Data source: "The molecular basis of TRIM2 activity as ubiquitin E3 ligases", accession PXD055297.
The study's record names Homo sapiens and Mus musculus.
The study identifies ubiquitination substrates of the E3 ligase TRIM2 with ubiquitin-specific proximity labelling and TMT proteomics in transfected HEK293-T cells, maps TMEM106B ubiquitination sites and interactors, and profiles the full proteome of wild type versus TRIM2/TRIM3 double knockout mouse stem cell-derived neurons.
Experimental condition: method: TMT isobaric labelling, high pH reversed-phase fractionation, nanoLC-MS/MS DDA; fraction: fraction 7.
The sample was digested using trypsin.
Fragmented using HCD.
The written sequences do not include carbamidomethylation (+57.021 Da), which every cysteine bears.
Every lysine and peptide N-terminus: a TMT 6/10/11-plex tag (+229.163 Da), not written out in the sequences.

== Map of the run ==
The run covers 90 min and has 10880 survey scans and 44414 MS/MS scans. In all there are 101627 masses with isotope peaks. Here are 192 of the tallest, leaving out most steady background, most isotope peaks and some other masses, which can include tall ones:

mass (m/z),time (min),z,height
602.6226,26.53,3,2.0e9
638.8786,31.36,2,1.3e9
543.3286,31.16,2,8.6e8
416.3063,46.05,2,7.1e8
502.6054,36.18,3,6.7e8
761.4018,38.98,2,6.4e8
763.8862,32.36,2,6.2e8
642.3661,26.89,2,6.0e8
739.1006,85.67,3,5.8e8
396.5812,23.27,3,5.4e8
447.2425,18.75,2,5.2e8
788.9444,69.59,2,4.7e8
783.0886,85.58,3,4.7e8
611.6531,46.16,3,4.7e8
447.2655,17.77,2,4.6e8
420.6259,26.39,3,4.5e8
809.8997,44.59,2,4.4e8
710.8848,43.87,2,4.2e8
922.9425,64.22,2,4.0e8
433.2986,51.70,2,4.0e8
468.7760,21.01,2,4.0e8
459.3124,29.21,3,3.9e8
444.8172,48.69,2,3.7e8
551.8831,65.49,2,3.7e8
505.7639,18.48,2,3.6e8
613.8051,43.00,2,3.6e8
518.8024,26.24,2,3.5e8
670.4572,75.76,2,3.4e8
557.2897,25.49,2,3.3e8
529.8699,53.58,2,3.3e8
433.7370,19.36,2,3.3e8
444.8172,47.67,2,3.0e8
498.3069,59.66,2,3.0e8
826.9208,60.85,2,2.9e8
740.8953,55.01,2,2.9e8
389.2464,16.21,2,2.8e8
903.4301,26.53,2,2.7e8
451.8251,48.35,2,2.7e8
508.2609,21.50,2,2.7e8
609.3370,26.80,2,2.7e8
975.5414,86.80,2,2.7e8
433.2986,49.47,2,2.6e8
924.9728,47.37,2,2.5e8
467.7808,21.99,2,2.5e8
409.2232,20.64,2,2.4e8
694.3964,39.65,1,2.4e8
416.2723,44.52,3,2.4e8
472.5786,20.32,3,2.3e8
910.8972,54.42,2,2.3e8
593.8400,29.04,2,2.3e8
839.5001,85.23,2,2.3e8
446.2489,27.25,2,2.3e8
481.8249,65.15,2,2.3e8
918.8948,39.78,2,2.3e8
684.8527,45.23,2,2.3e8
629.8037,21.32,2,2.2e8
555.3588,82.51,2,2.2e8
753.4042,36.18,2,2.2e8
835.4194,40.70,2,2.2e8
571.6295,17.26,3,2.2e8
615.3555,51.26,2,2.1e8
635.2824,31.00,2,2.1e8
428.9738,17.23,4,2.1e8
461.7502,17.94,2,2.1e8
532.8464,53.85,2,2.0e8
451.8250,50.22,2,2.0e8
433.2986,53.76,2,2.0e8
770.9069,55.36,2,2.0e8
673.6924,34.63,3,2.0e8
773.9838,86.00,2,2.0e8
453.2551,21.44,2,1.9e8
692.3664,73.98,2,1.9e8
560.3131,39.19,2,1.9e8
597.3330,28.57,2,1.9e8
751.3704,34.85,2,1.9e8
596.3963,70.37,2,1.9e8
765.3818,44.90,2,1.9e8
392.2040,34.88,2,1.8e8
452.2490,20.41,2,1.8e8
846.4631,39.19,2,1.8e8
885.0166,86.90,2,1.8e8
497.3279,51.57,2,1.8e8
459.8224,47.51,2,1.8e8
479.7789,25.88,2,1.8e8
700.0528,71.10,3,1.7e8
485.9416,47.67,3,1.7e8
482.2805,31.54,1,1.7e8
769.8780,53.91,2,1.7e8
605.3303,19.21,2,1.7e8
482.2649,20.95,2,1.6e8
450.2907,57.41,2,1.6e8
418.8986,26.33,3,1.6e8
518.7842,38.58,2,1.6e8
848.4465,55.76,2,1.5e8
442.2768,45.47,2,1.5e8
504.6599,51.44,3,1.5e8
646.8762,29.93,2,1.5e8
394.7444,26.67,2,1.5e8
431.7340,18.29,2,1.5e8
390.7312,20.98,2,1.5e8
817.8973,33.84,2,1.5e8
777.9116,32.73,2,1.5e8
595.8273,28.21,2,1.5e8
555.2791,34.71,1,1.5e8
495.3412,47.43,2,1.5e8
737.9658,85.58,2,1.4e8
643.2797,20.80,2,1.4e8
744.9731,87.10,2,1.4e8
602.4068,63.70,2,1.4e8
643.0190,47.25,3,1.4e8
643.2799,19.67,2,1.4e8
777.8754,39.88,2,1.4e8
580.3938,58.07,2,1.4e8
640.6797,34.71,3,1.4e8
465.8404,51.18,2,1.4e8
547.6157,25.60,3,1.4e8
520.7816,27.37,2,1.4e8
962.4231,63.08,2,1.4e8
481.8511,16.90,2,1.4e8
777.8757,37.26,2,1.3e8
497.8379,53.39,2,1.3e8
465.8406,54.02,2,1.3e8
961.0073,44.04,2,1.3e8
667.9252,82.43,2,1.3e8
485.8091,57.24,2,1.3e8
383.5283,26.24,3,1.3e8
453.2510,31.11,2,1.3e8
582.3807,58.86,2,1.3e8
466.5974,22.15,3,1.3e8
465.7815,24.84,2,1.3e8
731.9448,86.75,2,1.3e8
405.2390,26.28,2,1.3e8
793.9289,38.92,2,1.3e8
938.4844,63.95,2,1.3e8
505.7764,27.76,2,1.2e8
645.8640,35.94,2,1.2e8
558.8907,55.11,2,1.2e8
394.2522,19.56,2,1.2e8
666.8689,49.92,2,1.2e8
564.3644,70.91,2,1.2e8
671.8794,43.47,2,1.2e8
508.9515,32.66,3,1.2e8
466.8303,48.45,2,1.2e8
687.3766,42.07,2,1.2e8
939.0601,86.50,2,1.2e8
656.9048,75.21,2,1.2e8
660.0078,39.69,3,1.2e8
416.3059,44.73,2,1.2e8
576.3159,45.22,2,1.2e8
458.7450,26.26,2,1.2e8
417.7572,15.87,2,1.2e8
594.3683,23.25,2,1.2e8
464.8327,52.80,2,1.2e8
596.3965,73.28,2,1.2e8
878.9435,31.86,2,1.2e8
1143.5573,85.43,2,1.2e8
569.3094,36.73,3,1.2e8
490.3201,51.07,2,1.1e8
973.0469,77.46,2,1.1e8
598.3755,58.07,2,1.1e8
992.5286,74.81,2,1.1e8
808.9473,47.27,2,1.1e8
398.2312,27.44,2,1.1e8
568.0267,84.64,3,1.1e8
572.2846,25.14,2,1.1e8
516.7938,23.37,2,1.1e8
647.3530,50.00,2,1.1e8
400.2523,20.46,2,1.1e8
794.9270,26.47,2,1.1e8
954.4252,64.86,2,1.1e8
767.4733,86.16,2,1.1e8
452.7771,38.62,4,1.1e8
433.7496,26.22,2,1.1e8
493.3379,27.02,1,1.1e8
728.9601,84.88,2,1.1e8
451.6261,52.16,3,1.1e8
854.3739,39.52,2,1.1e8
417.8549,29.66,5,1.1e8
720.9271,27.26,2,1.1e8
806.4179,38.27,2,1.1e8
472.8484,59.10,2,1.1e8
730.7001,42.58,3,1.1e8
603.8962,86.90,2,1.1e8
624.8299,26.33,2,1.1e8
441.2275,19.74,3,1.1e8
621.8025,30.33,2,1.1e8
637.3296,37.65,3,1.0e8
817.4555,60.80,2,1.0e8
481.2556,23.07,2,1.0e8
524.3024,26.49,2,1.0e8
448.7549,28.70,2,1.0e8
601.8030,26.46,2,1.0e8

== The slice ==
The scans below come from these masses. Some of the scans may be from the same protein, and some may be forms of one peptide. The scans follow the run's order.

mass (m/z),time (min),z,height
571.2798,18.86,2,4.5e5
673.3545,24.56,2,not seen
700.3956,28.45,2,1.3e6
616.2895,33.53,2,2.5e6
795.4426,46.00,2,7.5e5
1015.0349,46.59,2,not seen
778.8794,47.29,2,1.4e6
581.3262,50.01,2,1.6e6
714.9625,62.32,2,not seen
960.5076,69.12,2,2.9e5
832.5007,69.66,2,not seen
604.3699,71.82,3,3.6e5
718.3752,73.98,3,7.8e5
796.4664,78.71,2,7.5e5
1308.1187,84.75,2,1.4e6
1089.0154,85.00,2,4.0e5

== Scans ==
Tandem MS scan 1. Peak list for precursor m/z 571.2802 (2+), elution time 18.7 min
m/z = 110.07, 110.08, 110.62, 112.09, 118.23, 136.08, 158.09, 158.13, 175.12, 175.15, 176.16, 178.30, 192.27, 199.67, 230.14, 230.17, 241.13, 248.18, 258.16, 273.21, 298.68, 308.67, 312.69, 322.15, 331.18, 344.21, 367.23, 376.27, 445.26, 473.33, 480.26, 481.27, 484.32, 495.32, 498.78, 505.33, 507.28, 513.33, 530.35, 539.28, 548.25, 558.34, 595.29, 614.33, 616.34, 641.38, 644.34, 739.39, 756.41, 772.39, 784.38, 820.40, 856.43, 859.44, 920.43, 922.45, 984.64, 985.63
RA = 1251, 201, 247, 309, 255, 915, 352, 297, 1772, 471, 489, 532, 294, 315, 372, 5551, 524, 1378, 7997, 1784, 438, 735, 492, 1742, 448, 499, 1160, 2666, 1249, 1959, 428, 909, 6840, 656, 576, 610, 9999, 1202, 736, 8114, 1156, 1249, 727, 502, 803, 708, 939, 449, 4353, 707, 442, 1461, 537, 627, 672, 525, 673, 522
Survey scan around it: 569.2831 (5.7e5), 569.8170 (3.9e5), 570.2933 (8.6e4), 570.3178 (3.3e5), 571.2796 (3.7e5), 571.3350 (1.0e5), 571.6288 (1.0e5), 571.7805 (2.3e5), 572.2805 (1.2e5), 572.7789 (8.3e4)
Likeliest peptide: NTLM[+15.9949]DM[+15.9949]R (0.90)
Protein: Pre-mRNA-processing factor 6 (Prpf6, Q91YR7)
Fragment matches:
precursor-CH4SO(2+)	539.28
y2-CH4SO	258.16
cleaved tag	230.17
b5-CH4SO	756.41
y1	175.12
y2	322.15
b5	820.40
b2	445.26
b3	558.34
a3	530.35
b4-CH4SO	641.38
b1	344.21
y1-NH3	158.09
imm R-NH3	112.09

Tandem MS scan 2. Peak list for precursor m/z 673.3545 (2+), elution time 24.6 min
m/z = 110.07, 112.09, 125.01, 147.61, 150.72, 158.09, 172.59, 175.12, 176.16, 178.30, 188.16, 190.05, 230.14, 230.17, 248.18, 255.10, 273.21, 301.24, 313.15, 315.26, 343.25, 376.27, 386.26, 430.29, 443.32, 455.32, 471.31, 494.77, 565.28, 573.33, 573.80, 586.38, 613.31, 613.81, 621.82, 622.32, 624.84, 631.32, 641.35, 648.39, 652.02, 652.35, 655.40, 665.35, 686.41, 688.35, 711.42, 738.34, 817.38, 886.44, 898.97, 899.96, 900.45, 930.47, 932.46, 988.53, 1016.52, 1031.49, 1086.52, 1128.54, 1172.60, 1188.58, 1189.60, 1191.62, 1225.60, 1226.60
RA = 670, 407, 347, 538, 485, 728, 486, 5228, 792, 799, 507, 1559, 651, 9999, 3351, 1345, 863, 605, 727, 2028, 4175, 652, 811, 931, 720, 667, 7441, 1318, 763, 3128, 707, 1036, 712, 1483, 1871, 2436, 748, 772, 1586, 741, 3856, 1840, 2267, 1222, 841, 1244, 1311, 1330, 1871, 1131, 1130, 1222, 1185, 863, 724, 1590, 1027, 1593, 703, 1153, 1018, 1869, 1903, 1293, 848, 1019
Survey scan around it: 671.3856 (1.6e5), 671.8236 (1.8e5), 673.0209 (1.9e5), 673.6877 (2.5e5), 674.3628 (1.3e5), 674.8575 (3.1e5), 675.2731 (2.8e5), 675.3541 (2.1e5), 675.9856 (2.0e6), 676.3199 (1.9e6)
Likeliest peptide: unknown

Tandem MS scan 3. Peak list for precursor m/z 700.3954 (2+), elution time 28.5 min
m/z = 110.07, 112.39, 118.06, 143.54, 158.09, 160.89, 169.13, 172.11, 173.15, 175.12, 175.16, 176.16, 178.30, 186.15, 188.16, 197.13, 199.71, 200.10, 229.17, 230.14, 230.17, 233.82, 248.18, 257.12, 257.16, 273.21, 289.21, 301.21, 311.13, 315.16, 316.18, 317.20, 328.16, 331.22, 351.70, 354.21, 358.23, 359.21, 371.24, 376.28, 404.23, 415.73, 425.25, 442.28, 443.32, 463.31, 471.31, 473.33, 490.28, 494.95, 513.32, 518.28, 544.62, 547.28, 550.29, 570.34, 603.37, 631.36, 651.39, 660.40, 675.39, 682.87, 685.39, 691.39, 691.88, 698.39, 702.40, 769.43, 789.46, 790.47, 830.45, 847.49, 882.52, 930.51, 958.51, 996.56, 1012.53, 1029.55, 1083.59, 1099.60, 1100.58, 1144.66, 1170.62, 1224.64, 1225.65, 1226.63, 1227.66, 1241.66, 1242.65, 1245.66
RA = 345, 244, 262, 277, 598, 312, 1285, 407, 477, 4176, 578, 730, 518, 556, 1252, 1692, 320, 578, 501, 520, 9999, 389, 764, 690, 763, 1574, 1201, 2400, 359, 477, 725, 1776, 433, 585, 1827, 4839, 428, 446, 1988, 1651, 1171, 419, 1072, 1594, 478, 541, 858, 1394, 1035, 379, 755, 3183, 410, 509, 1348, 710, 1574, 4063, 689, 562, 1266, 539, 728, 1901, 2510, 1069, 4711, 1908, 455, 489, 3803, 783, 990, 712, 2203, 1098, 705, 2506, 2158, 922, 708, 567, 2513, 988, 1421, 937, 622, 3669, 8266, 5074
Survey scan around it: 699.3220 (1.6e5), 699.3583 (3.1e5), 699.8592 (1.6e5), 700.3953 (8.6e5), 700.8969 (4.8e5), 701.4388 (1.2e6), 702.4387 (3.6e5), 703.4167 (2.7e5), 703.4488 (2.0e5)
Likeliest peptide: SSNLAQQAPVR (0.99)
Protein: Protein MTSS 1 (Mtss1, Q8R1S4)
Fragment matches:
cleaved tag	230.17
y3-NH3	354.21
b5	702.40
y1	175.12
b4	631.36
b6	830.45
b3	518.28
precursor-NH3(2+)	691.88
b8	1029.55
b7	958.51
y10	1083.59
y3	371.24
y7	769.43
precursor-H2O(2+)	691.39
b1	317.20
internal PV	197.13
y4	442.28
a4	603.37
internal PV-CO	169.13
a1	289.21
b2	404.23
y9	996.56
y4-NH3	425.25
y6	698.39
a3	490.28
y8	882.52
y2-NH3	257.16
y5	570.34
b8-NH3	1012.53
internal QQ	257.12
y1-NH3	158.09
internal AQ	200.10
internal SNL	315.16
internal AQ-CO	172.11

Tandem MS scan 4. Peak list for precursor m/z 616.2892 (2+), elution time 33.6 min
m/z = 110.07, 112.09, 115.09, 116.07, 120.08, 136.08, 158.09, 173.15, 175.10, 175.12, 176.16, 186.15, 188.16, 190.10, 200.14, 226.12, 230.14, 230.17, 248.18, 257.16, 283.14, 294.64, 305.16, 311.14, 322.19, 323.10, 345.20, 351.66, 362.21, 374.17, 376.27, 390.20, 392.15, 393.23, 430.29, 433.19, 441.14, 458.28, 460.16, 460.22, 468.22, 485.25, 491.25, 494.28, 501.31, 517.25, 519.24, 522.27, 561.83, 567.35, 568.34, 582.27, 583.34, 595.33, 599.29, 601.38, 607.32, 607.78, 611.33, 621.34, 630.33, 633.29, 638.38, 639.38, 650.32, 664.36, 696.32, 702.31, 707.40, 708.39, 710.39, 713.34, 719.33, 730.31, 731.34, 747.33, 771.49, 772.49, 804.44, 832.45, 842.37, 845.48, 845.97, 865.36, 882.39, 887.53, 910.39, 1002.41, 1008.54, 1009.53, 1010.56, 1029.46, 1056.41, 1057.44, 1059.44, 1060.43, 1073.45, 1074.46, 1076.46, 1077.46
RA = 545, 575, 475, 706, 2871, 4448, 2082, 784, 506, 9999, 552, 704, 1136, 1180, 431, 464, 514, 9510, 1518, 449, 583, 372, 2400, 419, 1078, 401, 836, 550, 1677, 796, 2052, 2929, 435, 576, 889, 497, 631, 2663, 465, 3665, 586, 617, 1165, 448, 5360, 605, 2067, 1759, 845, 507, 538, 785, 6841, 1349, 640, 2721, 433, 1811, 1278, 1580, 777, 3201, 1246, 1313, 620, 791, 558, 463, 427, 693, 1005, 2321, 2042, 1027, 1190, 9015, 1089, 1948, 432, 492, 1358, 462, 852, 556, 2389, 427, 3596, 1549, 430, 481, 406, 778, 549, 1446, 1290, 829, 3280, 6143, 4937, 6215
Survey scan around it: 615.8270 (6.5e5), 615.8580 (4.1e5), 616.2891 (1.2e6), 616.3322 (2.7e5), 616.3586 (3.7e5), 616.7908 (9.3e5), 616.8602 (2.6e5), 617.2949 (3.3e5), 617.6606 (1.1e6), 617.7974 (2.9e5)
Likeliest peptide: CENNYFR (0.99)
Protein: Ephrin type-A receptor 3 (Epha3, P29319)
Fragment matches:
y1	175.12
cleaved tag	230.17
b4	747.33
imm Y	136.08
b5	910.39
b3	633.29
b1	390.20
imm F	120.08
y2-NH3	305.16
a5	882.39
y5	713.34
y1-NH3	158.09
b2	519.24
a4	719.33
precursor-NH3(2+)	607.78
a1	362.21
b6	1057.44
y6	842.37
a2	491.25
y2	322.19
y4-NH3	582.27
a6	1029.46
y4	599.29
y3	485.25
y3-NH3	468.22
imm R-NH3	112.09
y5-NH3	696.32
internal NNY	392.15

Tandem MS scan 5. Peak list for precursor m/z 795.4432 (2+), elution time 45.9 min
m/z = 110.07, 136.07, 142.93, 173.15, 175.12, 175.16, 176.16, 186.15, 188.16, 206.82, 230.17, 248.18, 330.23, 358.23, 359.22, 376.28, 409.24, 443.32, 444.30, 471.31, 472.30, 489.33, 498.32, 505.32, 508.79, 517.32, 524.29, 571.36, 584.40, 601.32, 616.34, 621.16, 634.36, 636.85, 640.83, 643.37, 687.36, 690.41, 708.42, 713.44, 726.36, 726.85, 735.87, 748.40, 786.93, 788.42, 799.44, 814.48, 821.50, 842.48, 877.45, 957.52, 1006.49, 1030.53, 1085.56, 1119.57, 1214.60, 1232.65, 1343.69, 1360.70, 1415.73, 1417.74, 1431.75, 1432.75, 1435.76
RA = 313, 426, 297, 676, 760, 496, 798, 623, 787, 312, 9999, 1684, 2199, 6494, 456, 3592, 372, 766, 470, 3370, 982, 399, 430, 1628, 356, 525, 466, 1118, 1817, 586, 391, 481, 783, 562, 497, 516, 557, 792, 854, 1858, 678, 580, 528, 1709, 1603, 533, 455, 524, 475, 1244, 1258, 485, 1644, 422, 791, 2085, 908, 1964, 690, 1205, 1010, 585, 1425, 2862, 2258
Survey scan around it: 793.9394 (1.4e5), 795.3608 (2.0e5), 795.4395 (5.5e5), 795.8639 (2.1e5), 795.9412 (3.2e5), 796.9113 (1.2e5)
Likeliest peptide: QLLEENEEK (0.99)
Protein: Inositol 1,4,5-trisphosphate-gated calcium channel ITPR1 (Itpr1, P11881)
Fragment matches:
cleaved tag	230.17
b1	358.23
y1	376.28
b2	471.31
a1	330.23
y7	1119.57
y8	1232.65
b4	713.44
b3	584.40
y4	748.40
y6	1006.49
y2	505.32
precursor-NH3(2+)	786.93
y5	877.45
b5	842.48
b7	1085.56
y3	634.36
a2	443.32
a5	814.48

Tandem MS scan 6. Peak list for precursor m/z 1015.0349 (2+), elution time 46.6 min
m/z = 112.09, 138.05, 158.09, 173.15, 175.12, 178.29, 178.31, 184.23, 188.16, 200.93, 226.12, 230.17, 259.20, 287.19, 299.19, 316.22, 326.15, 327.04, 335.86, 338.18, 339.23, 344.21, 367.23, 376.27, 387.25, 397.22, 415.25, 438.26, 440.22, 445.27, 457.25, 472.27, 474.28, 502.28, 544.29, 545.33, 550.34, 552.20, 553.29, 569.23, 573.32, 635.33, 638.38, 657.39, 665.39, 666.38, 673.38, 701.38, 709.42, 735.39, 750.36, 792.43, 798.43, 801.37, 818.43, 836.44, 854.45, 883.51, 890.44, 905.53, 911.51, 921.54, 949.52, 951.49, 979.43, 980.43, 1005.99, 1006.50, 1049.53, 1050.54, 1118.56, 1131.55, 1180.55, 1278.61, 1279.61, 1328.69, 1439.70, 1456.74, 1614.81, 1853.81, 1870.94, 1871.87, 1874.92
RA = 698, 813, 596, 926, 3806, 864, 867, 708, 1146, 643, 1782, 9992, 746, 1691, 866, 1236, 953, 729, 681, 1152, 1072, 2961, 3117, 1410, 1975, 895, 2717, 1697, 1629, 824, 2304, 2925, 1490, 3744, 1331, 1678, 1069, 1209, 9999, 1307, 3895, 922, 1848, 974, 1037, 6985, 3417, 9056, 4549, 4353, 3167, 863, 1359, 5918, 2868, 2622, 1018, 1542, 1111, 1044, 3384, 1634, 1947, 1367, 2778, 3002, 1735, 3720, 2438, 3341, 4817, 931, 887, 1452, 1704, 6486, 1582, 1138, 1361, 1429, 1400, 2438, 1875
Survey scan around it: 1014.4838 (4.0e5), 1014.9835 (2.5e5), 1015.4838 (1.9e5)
Likeliest peptide: GQSAQPLPNNNEVLYR (0.99)
Protein: Adhesion G-protein coupled receptor V1 (Adgrv1, Q8VHN7)
Fragment matches:
cleaved tag	230.17
b5	701.38
y11	1328.69
y9	1118.56
b4	573.32
y1	175.12
b3	502.28
a5	673.38
b7	911.51
b2	415.25
a2	387.25
b1	287.19
a4	545.33
y12-NH3	1439.70
a7	883.51
a3	474.28
y14	1614.81
b6	798.43
internal PNNNE	569.23
y2	338.18
y12	1456.74
y7-NH3	890.44
y4	550.34
internal PNN	326.15
a1	259.20
imm R-NH3	112.09
y1-NH3	158.09

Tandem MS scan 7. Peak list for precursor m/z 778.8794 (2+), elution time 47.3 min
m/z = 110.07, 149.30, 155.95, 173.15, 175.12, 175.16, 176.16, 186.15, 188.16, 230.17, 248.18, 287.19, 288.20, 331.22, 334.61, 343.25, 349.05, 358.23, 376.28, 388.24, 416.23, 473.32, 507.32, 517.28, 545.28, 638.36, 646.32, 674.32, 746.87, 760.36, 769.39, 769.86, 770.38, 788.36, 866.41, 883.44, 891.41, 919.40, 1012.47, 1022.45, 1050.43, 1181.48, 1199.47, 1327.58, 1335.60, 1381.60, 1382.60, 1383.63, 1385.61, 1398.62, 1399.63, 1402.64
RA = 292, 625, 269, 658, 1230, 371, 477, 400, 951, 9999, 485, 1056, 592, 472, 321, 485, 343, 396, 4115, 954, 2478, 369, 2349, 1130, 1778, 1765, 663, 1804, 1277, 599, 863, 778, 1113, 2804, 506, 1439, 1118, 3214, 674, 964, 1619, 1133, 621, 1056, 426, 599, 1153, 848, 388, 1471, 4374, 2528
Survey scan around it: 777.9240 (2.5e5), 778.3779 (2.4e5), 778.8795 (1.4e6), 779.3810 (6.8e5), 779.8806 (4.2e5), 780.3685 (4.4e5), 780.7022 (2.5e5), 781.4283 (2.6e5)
Likeliest peptide: GEEENMMMK (0.99)
Protein: Probable ATP-dependent RNA helicase DDX20 (Ddx20, Q9JJY4)
Fragment matches:
cleaved tag	230.17
y1	376.28
b6	919.40
b5	788.36
b2	416.23
y2	507.32
b4	674.32
b3	545.28
y3	638.36
b7	1050.43
y5	883.44
b8	1181.48
a3	517.28
a6	891.41
b1	287.19
a7	1022.45
a2	388.24
y4	769.39
a4	646.32
a5	760.36
y5-NH3	866.41

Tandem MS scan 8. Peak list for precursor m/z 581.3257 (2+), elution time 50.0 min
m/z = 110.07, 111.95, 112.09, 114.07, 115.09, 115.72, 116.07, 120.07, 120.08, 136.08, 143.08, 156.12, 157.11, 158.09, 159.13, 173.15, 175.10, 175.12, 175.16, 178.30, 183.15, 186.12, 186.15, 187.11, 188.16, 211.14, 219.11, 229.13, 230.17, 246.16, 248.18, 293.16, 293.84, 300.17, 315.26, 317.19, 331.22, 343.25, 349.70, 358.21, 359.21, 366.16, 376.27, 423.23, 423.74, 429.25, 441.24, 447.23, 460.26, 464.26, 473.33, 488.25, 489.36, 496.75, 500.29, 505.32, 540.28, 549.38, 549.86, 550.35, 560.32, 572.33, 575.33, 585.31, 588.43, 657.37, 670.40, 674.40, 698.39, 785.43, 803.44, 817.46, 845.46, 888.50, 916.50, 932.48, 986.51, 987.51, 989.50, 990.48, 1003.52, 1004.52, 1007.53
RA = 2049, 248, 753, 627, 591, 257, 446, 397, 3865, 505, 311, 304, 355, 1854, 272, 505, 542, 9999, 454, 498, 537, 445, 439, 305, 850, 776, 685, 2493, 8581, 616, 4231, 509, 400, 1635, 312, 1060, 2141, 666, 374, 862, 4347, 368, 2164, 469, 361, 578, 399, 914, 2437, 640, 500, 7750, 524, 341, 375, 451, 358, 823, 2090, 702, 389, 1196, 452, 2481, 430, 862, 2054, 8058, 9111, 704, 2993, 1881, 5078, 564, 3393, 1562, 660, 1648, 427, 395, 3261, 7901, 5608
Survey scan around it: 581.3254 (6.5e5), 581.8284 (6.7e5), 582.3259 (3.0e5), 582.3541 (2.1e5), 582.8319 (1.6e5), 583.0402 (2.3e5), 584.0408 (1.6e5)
Likeliest peptide: EEPLFAAR (0.99)
Protein: Inositol 1,4,5-trisphosphate-gated calcium channel ITPR1 (Itpr1, P11881)
Fragment matches:
y1	175.12
b4	698.39
cleaved tag	230.17
y6	674.40
b2	488.25
b5	845.46
b1	359.21
imm F	120.08
b6	916.50
y7	803.44
y2-NH3	229.13
b3	585.31
a2	460.26
a1	331.22
a4	670.40
a5	817.46
y1-NH3	158.09
y3-NH3	300.17
y3	317.19
y4-NH3	447.23
y6-NH3	657.37
internal PLF	358.21
internal PL	211.14
imm R-NH3	112.09
y7-H2O	785.43
internal FA	219.11
y4	464.26
y2	246.16
internal AA-CO	115.09
internal PLFA	429.25
a6	888.50
internal PL-CO	183.15
y5-NH3	560.32
internal PLFAA	500.29
y1-H2O	157.11
internal AA	143.08

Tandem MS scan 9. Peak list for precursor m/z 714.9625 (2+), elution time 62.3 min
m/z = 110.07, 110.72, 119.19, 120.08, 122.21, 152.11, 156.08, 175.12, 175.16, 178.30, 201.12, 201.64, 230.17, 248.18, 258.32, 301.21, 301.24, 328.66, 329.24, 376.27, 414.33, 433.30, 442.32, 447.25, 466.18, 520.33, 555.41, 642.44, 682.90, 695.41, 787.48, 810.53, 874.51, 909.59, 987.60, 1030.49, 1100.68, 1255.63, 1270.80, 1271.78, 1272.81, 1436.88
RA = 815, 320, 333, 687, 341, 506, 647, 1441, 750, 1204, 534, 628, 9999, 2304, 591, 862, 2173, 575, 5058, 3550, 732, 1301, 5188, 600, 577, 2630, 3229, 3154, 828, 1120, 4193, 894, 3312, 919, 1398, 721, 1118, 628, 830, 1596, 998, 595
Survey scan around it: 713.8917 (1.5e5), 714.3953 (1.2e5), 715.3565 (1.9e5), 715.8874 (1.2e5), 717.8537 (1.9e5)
Likeliest peptide: VLISPAVSGK (0.99)
Protein: Adhesion G-protein coupled receptor V1 (Adgrv1, Q8VHN7)
Fragment matches:
cleaved tag	230.17
b2	442.32
b1	329.24
y6	787.48
y1	376.27
y7	874.51
b3	555.41
b4	642.44
y3	520.33
a1	301.24
y8	987.60
y2	433.30
y9	1100.68
b7	909.59
b6	810.53
a2	414.33
internal IS	201.12

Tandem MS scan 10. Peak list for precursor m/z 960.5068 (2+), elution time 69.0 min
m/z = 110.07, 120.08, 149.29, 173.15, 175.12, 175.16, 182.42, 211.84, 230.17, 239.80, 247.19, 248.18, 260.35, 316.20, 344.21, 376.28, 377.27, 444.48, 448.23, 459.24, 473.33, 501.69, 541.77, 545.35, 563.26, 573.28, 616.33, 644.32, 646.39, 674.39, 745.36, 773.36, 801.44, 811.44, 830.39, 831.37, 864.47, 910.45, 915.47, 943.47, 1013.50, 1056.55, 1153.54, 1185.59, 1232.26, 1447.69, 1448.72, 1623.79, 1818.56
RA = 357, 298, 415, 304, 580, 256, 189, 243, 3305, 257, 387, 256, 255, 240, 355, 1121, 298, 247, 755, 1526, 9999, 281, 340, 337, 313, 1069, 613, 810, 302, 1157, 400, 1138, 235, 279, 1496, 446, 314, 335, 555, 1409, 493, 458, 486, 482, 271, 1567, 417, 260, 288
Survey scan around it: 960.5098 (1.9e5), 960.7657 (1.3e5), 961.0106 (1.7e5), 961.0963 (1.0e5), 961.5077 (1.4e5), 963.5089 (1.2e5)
Likeliest peptide: NDNAEGIIEFDPK (0.99)
Protein: Adhesion G-protein coupled receptor V1 (Adgrv1, Q8VHN7)
Fragment matches:
y2	473.33
cleaved tag	230.17
b11	1447.69
b2	459.24
b6	830.39
b7	943.47
b5	773.36
y1	376.28
b3	573.28
b4	644.32
a4	616.33
a7	915.47
b9	1185.59
b8	1056.55
a5	745.36
b1	344.21
y5	864.47
imm F	120.08

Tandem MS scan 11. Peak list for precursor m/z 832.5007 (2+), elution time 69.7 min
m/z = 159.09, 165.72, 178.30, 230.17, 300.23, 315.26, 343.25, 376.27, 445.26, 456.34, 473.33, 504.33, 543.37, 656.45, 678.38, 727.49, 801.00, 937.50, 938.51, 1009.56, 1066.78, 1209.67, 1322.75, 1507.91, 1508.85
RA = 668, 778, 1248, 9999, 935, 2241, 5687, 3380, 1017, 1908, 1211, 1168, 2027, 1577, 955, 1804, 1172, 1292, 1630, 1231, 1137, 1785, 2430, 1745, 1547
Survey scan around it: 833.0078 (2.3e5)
Likeliest peptide: LLSLASTASSQK (0.90)
Protein: Transcription initiation factor TFIID subunit 2 (Taf2, Q8C176)
Fragment matches:
cleaved tag	230.17
b1	343.25
y1	376.27
a1	315.26
b3	543.37
b2	456.34
b5	727.49
b4	656.45
y7	937.50
y2	504.33

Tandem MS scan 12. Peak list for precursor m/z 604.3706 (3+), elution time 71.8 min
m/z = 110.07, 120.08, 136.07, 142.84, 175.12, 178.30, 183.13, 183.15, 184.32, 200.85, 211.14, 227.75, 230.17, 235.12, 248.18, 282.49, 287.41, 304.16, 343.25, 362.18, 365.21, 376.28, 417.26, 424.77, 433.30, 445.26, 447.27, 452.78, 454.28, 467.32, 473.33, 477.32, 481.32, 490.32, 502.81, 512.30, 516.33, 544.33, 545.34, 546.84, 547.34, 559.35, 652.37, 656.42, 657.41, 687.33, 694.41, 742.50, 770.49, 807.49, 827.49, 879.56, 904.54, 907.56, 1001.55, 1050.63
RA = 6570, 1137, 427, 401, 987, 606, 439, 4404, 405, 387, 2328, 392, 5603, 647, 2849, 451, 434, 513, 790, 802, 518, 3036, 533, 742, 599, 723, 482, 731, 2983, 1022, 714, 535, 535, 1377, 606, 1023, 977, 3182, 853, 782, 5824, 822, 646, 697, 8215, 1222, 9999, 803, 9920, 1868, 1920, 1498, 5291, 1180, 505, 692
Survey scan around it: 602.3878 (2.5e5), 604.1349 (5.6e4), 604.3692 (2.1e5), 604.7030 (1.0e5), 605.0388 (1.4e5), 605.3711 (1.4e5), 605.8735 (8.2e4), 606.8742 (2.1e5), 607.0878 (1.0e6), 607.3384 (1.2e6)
Likeliest peptide: TGGVLLHPIFGGGK (0.99)
Protein: Transcription initiation factor TFIID subunit 2 (Taf2, Q8C176)
Fragment matches:
y5	694.41
b6	770.49
b5	657.41
imm H	110.07
y4	547.34
cleaved tag	230.17
y7	904.54
internal PI-CO	183.15
b4	544.33
y1	376.28
b7(2+)	454.28
internal PI	211.14
y6	807.49
a7	879.56
y3	490.32
b7	907.56
imm F	120.08
a4	516.33
b9(2+)	559.35
a6	742.50
y7(2+)	452.78
b3	445.26
internal HP	235.12
b8(2+)	502.81
y2	433.30

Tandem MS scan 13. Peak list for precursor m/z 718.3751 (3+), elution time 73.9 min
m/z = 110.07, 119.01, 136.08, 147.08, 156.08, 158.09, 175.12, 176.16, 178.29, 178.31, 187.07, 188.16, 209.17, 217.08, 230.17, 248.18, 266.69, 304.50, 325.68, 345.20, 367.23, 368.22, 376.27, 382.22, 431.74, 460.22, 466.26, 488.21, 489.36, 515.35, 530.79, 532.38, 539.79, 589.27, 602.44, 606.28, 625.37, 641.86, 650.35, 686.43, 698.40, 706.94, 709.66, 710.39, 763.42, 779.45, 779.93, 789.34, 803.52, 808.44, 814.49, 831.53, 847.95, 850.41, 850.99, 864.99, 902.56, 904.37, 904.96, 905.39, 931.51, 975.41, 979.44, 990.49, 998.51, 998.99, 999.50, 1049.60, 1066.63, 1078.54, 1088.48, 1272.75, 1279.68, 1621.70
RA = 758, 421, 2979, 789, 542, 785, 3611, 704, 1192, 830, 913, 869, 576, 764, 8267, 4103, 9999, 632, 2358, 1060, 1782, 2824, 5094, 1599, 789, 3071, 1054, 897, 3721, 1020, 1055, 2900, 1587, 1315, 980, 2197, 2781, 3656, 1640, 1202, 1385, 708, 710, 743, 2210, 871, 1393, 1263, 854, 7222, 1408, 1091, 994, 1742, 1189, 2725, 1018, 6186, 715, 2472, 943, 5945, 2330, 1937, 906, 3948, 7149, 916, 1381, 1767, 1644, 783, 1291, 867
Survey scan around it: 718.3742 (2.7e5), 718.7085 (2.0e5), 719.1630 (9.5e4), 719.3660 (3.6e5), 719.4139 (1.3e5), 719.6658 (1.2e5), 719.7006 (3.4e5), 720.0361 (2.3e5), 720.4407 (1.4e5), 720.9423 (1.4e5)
Likeliest peptide: DDEEADAIYAALDKR (0.99)
Protein: Pre-mRNA-processing factor 6 (Prpf6, Q91YR7)
Fragment matches:
y2(2+)	266.69
cleaved tag	230.17
b6	904.37
b7	975.41
y1	175.12
b2	460.22
imm Y	136.08
y2	532.38
y9(2+)	625.37
b8	1088.48
y5-NH3	814.49
b3	589.27
b5	789.34
y5	831.53
b1	345.20
y2-NH3	515.35
y6	902.56
y1-NH3	158.09
y14(2+)	904.96
Probably mixed in: HPEGIVSEVEMLSSQER [z=3] - y5 606.28, b4 650.35, b5 763.42, y7 850.41

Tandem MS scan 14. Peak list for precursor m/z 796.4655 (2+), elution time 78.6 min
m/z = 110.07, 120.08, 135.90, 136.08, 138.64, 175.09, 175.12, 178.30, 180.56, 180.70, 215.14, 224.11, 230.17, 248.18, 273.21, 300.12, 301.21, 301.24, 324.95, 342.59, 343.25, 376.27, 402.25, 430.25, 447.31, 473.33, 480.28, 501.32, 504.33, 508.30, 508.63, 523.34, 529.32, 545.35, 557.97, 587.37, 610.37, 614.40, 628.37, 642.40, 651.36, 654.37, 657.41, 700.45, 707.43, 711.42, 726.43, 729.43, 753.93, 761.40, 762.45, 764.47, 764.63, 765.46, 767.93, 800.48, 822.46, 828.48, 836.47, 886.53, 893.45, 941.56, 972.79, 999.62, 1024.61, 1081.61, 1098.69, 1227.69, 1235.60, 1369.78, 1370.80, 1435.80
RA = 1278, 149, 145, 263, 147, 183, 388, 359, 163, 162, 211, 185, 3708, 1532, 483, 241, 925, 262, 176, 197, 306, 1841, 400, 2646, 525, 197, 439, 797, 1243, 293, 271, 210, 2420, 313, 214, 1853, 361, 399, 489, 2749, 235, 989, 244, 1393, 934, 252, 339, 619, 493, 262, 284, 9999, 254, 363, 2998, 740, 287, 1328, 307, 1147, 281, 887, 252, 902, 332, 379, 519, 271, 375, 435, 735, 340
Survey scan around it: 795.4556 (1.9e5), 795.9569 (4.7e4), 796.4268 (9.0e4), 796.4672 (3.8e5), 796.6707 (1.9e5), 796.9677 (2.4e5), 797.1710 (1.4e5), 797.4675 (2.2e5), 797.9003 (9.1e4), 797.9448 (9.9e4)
Likeliest peptide: AEVLWLM[+15.9949]GAK (0.99)
Protein: Pre-mRNA-processing factor 6 (Prpf6, Q91YR7)
Fragment matches:
precursor-CH4SO(2+)	764.47
cleaved tag	230.17
b4	642.40
b2	430.25
b3	529.32
y4-CH4SO	587.37
y1	376.27
y5-CH4SO	700.45
b5	828.48
y3	504.33
y6-CH4SO	886.53
b1	301.21
y7-CH4SO	999.62
b6	941.56
a3	501.32
a5	800.48
y2	447.31
y8-CH4SO	1098.69
a1	273.21
a2	402.25
y4	651.36

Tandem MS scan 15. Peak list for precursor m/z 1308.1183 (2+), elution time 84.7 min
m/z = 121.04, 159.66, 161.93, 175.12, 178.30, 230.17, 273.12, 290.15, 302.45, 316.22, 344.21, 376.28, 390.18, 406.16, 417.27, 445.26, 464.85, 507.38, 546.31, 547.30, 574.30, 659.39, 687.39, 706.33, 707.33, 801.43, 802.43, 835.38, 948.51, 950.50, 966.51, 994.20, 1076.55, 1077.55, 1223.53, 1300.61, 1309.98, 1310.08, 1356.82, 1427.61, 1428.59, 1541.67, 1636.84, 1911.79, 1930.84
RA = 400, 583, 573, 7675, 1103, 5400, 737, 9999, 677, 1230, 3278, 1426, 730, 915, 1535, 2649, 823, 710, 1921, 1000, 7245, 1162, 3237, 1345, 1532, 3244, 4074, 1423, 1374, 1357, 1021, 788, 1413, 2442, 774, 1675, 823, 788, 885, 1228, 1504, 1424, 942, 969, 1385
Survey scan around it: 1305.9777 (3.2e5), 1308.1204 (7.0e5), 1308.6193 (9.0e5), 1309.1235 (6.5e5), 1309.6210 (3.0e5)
Likeliest peptide: NTEINFQLGEEFEETSIDDR (0.99)
Protein: Fatty acid-binding protein, brain (Fabp7, P51880)
Fragment matches:
y2	290.15
y1	175.12
b3	574.30
cleaved tag	230.17
b1	344.21
b5	801.43
b4	687.39
b2	445.26
a3	546.31
a2	417.27
y7	835.38
b7	1076.55
b6	948.51
y6	706.33
a1	316.22
a4	659.39
y2-NH3	273.12
internal NFQ	390.18

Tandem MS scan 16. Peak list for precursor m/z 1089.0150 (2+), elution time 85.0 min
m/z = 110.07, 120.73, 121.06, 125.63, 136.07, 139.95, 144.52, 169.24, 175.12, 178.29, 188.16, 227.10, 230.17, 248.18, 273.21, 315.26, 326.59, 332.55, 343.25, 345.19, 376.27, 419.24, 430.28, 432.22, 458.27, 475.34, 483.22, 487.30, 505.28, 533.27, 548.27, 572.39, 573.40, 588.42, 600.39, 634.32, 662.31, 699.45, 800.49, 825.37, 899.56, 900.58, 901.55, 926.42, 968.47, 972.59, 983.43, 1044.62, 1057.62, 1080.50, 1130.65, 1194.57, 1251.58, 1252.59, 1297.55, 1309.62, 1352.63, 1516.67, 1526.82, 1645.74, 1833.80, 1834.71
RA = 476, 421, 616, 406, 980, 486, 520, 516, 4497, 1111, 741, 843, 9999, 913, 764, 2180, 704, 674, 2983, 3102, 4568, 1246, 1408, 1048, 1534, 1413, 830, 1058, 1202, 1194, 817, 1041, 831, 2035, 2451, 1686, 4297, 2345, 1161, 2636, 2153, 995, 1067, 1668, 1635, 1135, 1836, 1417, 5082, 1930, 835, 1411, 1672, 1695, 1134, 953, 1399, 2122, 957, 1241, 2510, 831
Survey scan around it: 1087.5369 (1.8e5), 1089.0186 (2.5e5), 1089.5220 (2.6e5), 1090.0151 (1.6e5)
Likeliest peptide: DSTEYTGPESYVAEMIR (0.99)
Protein: Inositol 1,4,5-trisphosphate-gated calcium channel ITPR1 (Itpr1, P11881)
Fragment matches:
cleaved tag	230.17
y1	175.12
b4	662.31
b1	345.19
b5	825.37
b8	1080.50
b7	983.43
y11 iso1	1252.59
a4	634.32
y11	1251.58
b6	926.42
y8	968.47
y10	1194.57
y12	1352.63
y3	419.24
a3	505.28
b3	533.27
b2	432.22
imm Y	136.07
y4	548.27

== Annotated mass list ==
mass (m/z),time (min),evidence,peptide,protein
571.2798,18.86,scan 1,NTLM[+15.9949]DM[+15.9949]R,Prpf6
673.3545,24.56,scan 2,no label,-
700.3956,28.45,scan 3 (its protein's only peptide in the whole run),SSNLAQQAPVR,Mtss1 (rests on one peptide)
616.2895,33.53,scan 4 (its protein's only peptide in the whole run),CENNYFR,Epha3 (rests on one peptide)
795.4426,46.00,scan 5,QLLEENEEK,Itpr1
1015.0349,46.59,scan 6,GQSAQPLPNNNEVLYR,Adgrv1
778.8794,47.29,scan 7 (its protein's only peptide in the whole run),GEEENMMMK,Ddx20 (rests on one peptide)
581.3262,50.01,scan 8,EEPLFAAR,Itpr1
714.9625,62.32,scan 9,VLISPAVSGK,Adgrv1
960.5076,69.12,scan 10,NDNAEGIIEFDPK,Adgrv1
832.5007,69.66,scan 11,LLSLASTASSQK,Taf2
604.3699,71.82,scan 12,TGGVLLHPIFGGGK,Taf2
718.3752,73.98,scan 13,DDEEADAIYAALDKR,Prpf6
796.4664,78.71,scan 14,AEVLWLM[+15.9949]GAK,Prpf6
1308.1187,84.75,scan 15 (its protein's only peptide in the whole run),NTEINFQLGEEFEETSIDDR,Fabp7 (rests on one peptide)
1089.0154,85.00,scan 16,DSTEYTGPESYVAEMIR,Itpr1

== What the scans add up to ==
- Scans 1, 13 and 14: 3 peptides of Pre-mRNA-processing factor 6 (Prpf6, Q91YR7). These scans cover residues 97-111, 248-254 and 607-616 of its 941 residues.
- Scans 5, 8 and 16: 3 peptides of Inositol 1,4,5-trisphosphate-gated calcium channel ITPR1 (Itpr1, P11881). These scans cover residues 1661-1669, 2558-2565 and 2651-2667 of its 2749 residues.
- Scans 6, 9 and 10: 3 peptides of Adhesion G-protein coupled receptor V1 (Adgrv1, Q8VHN7). These scans cover residues 4390-4402, 5541-5550 and 5819-5834 of its 6298 residues.
- Scans 11 and 12: 2 peptides of Transcription initiation factor TFIID subunit 2 (Taf2, Q8C176). These scans cover residues 399-412 and 466-477 of its 1104 residues.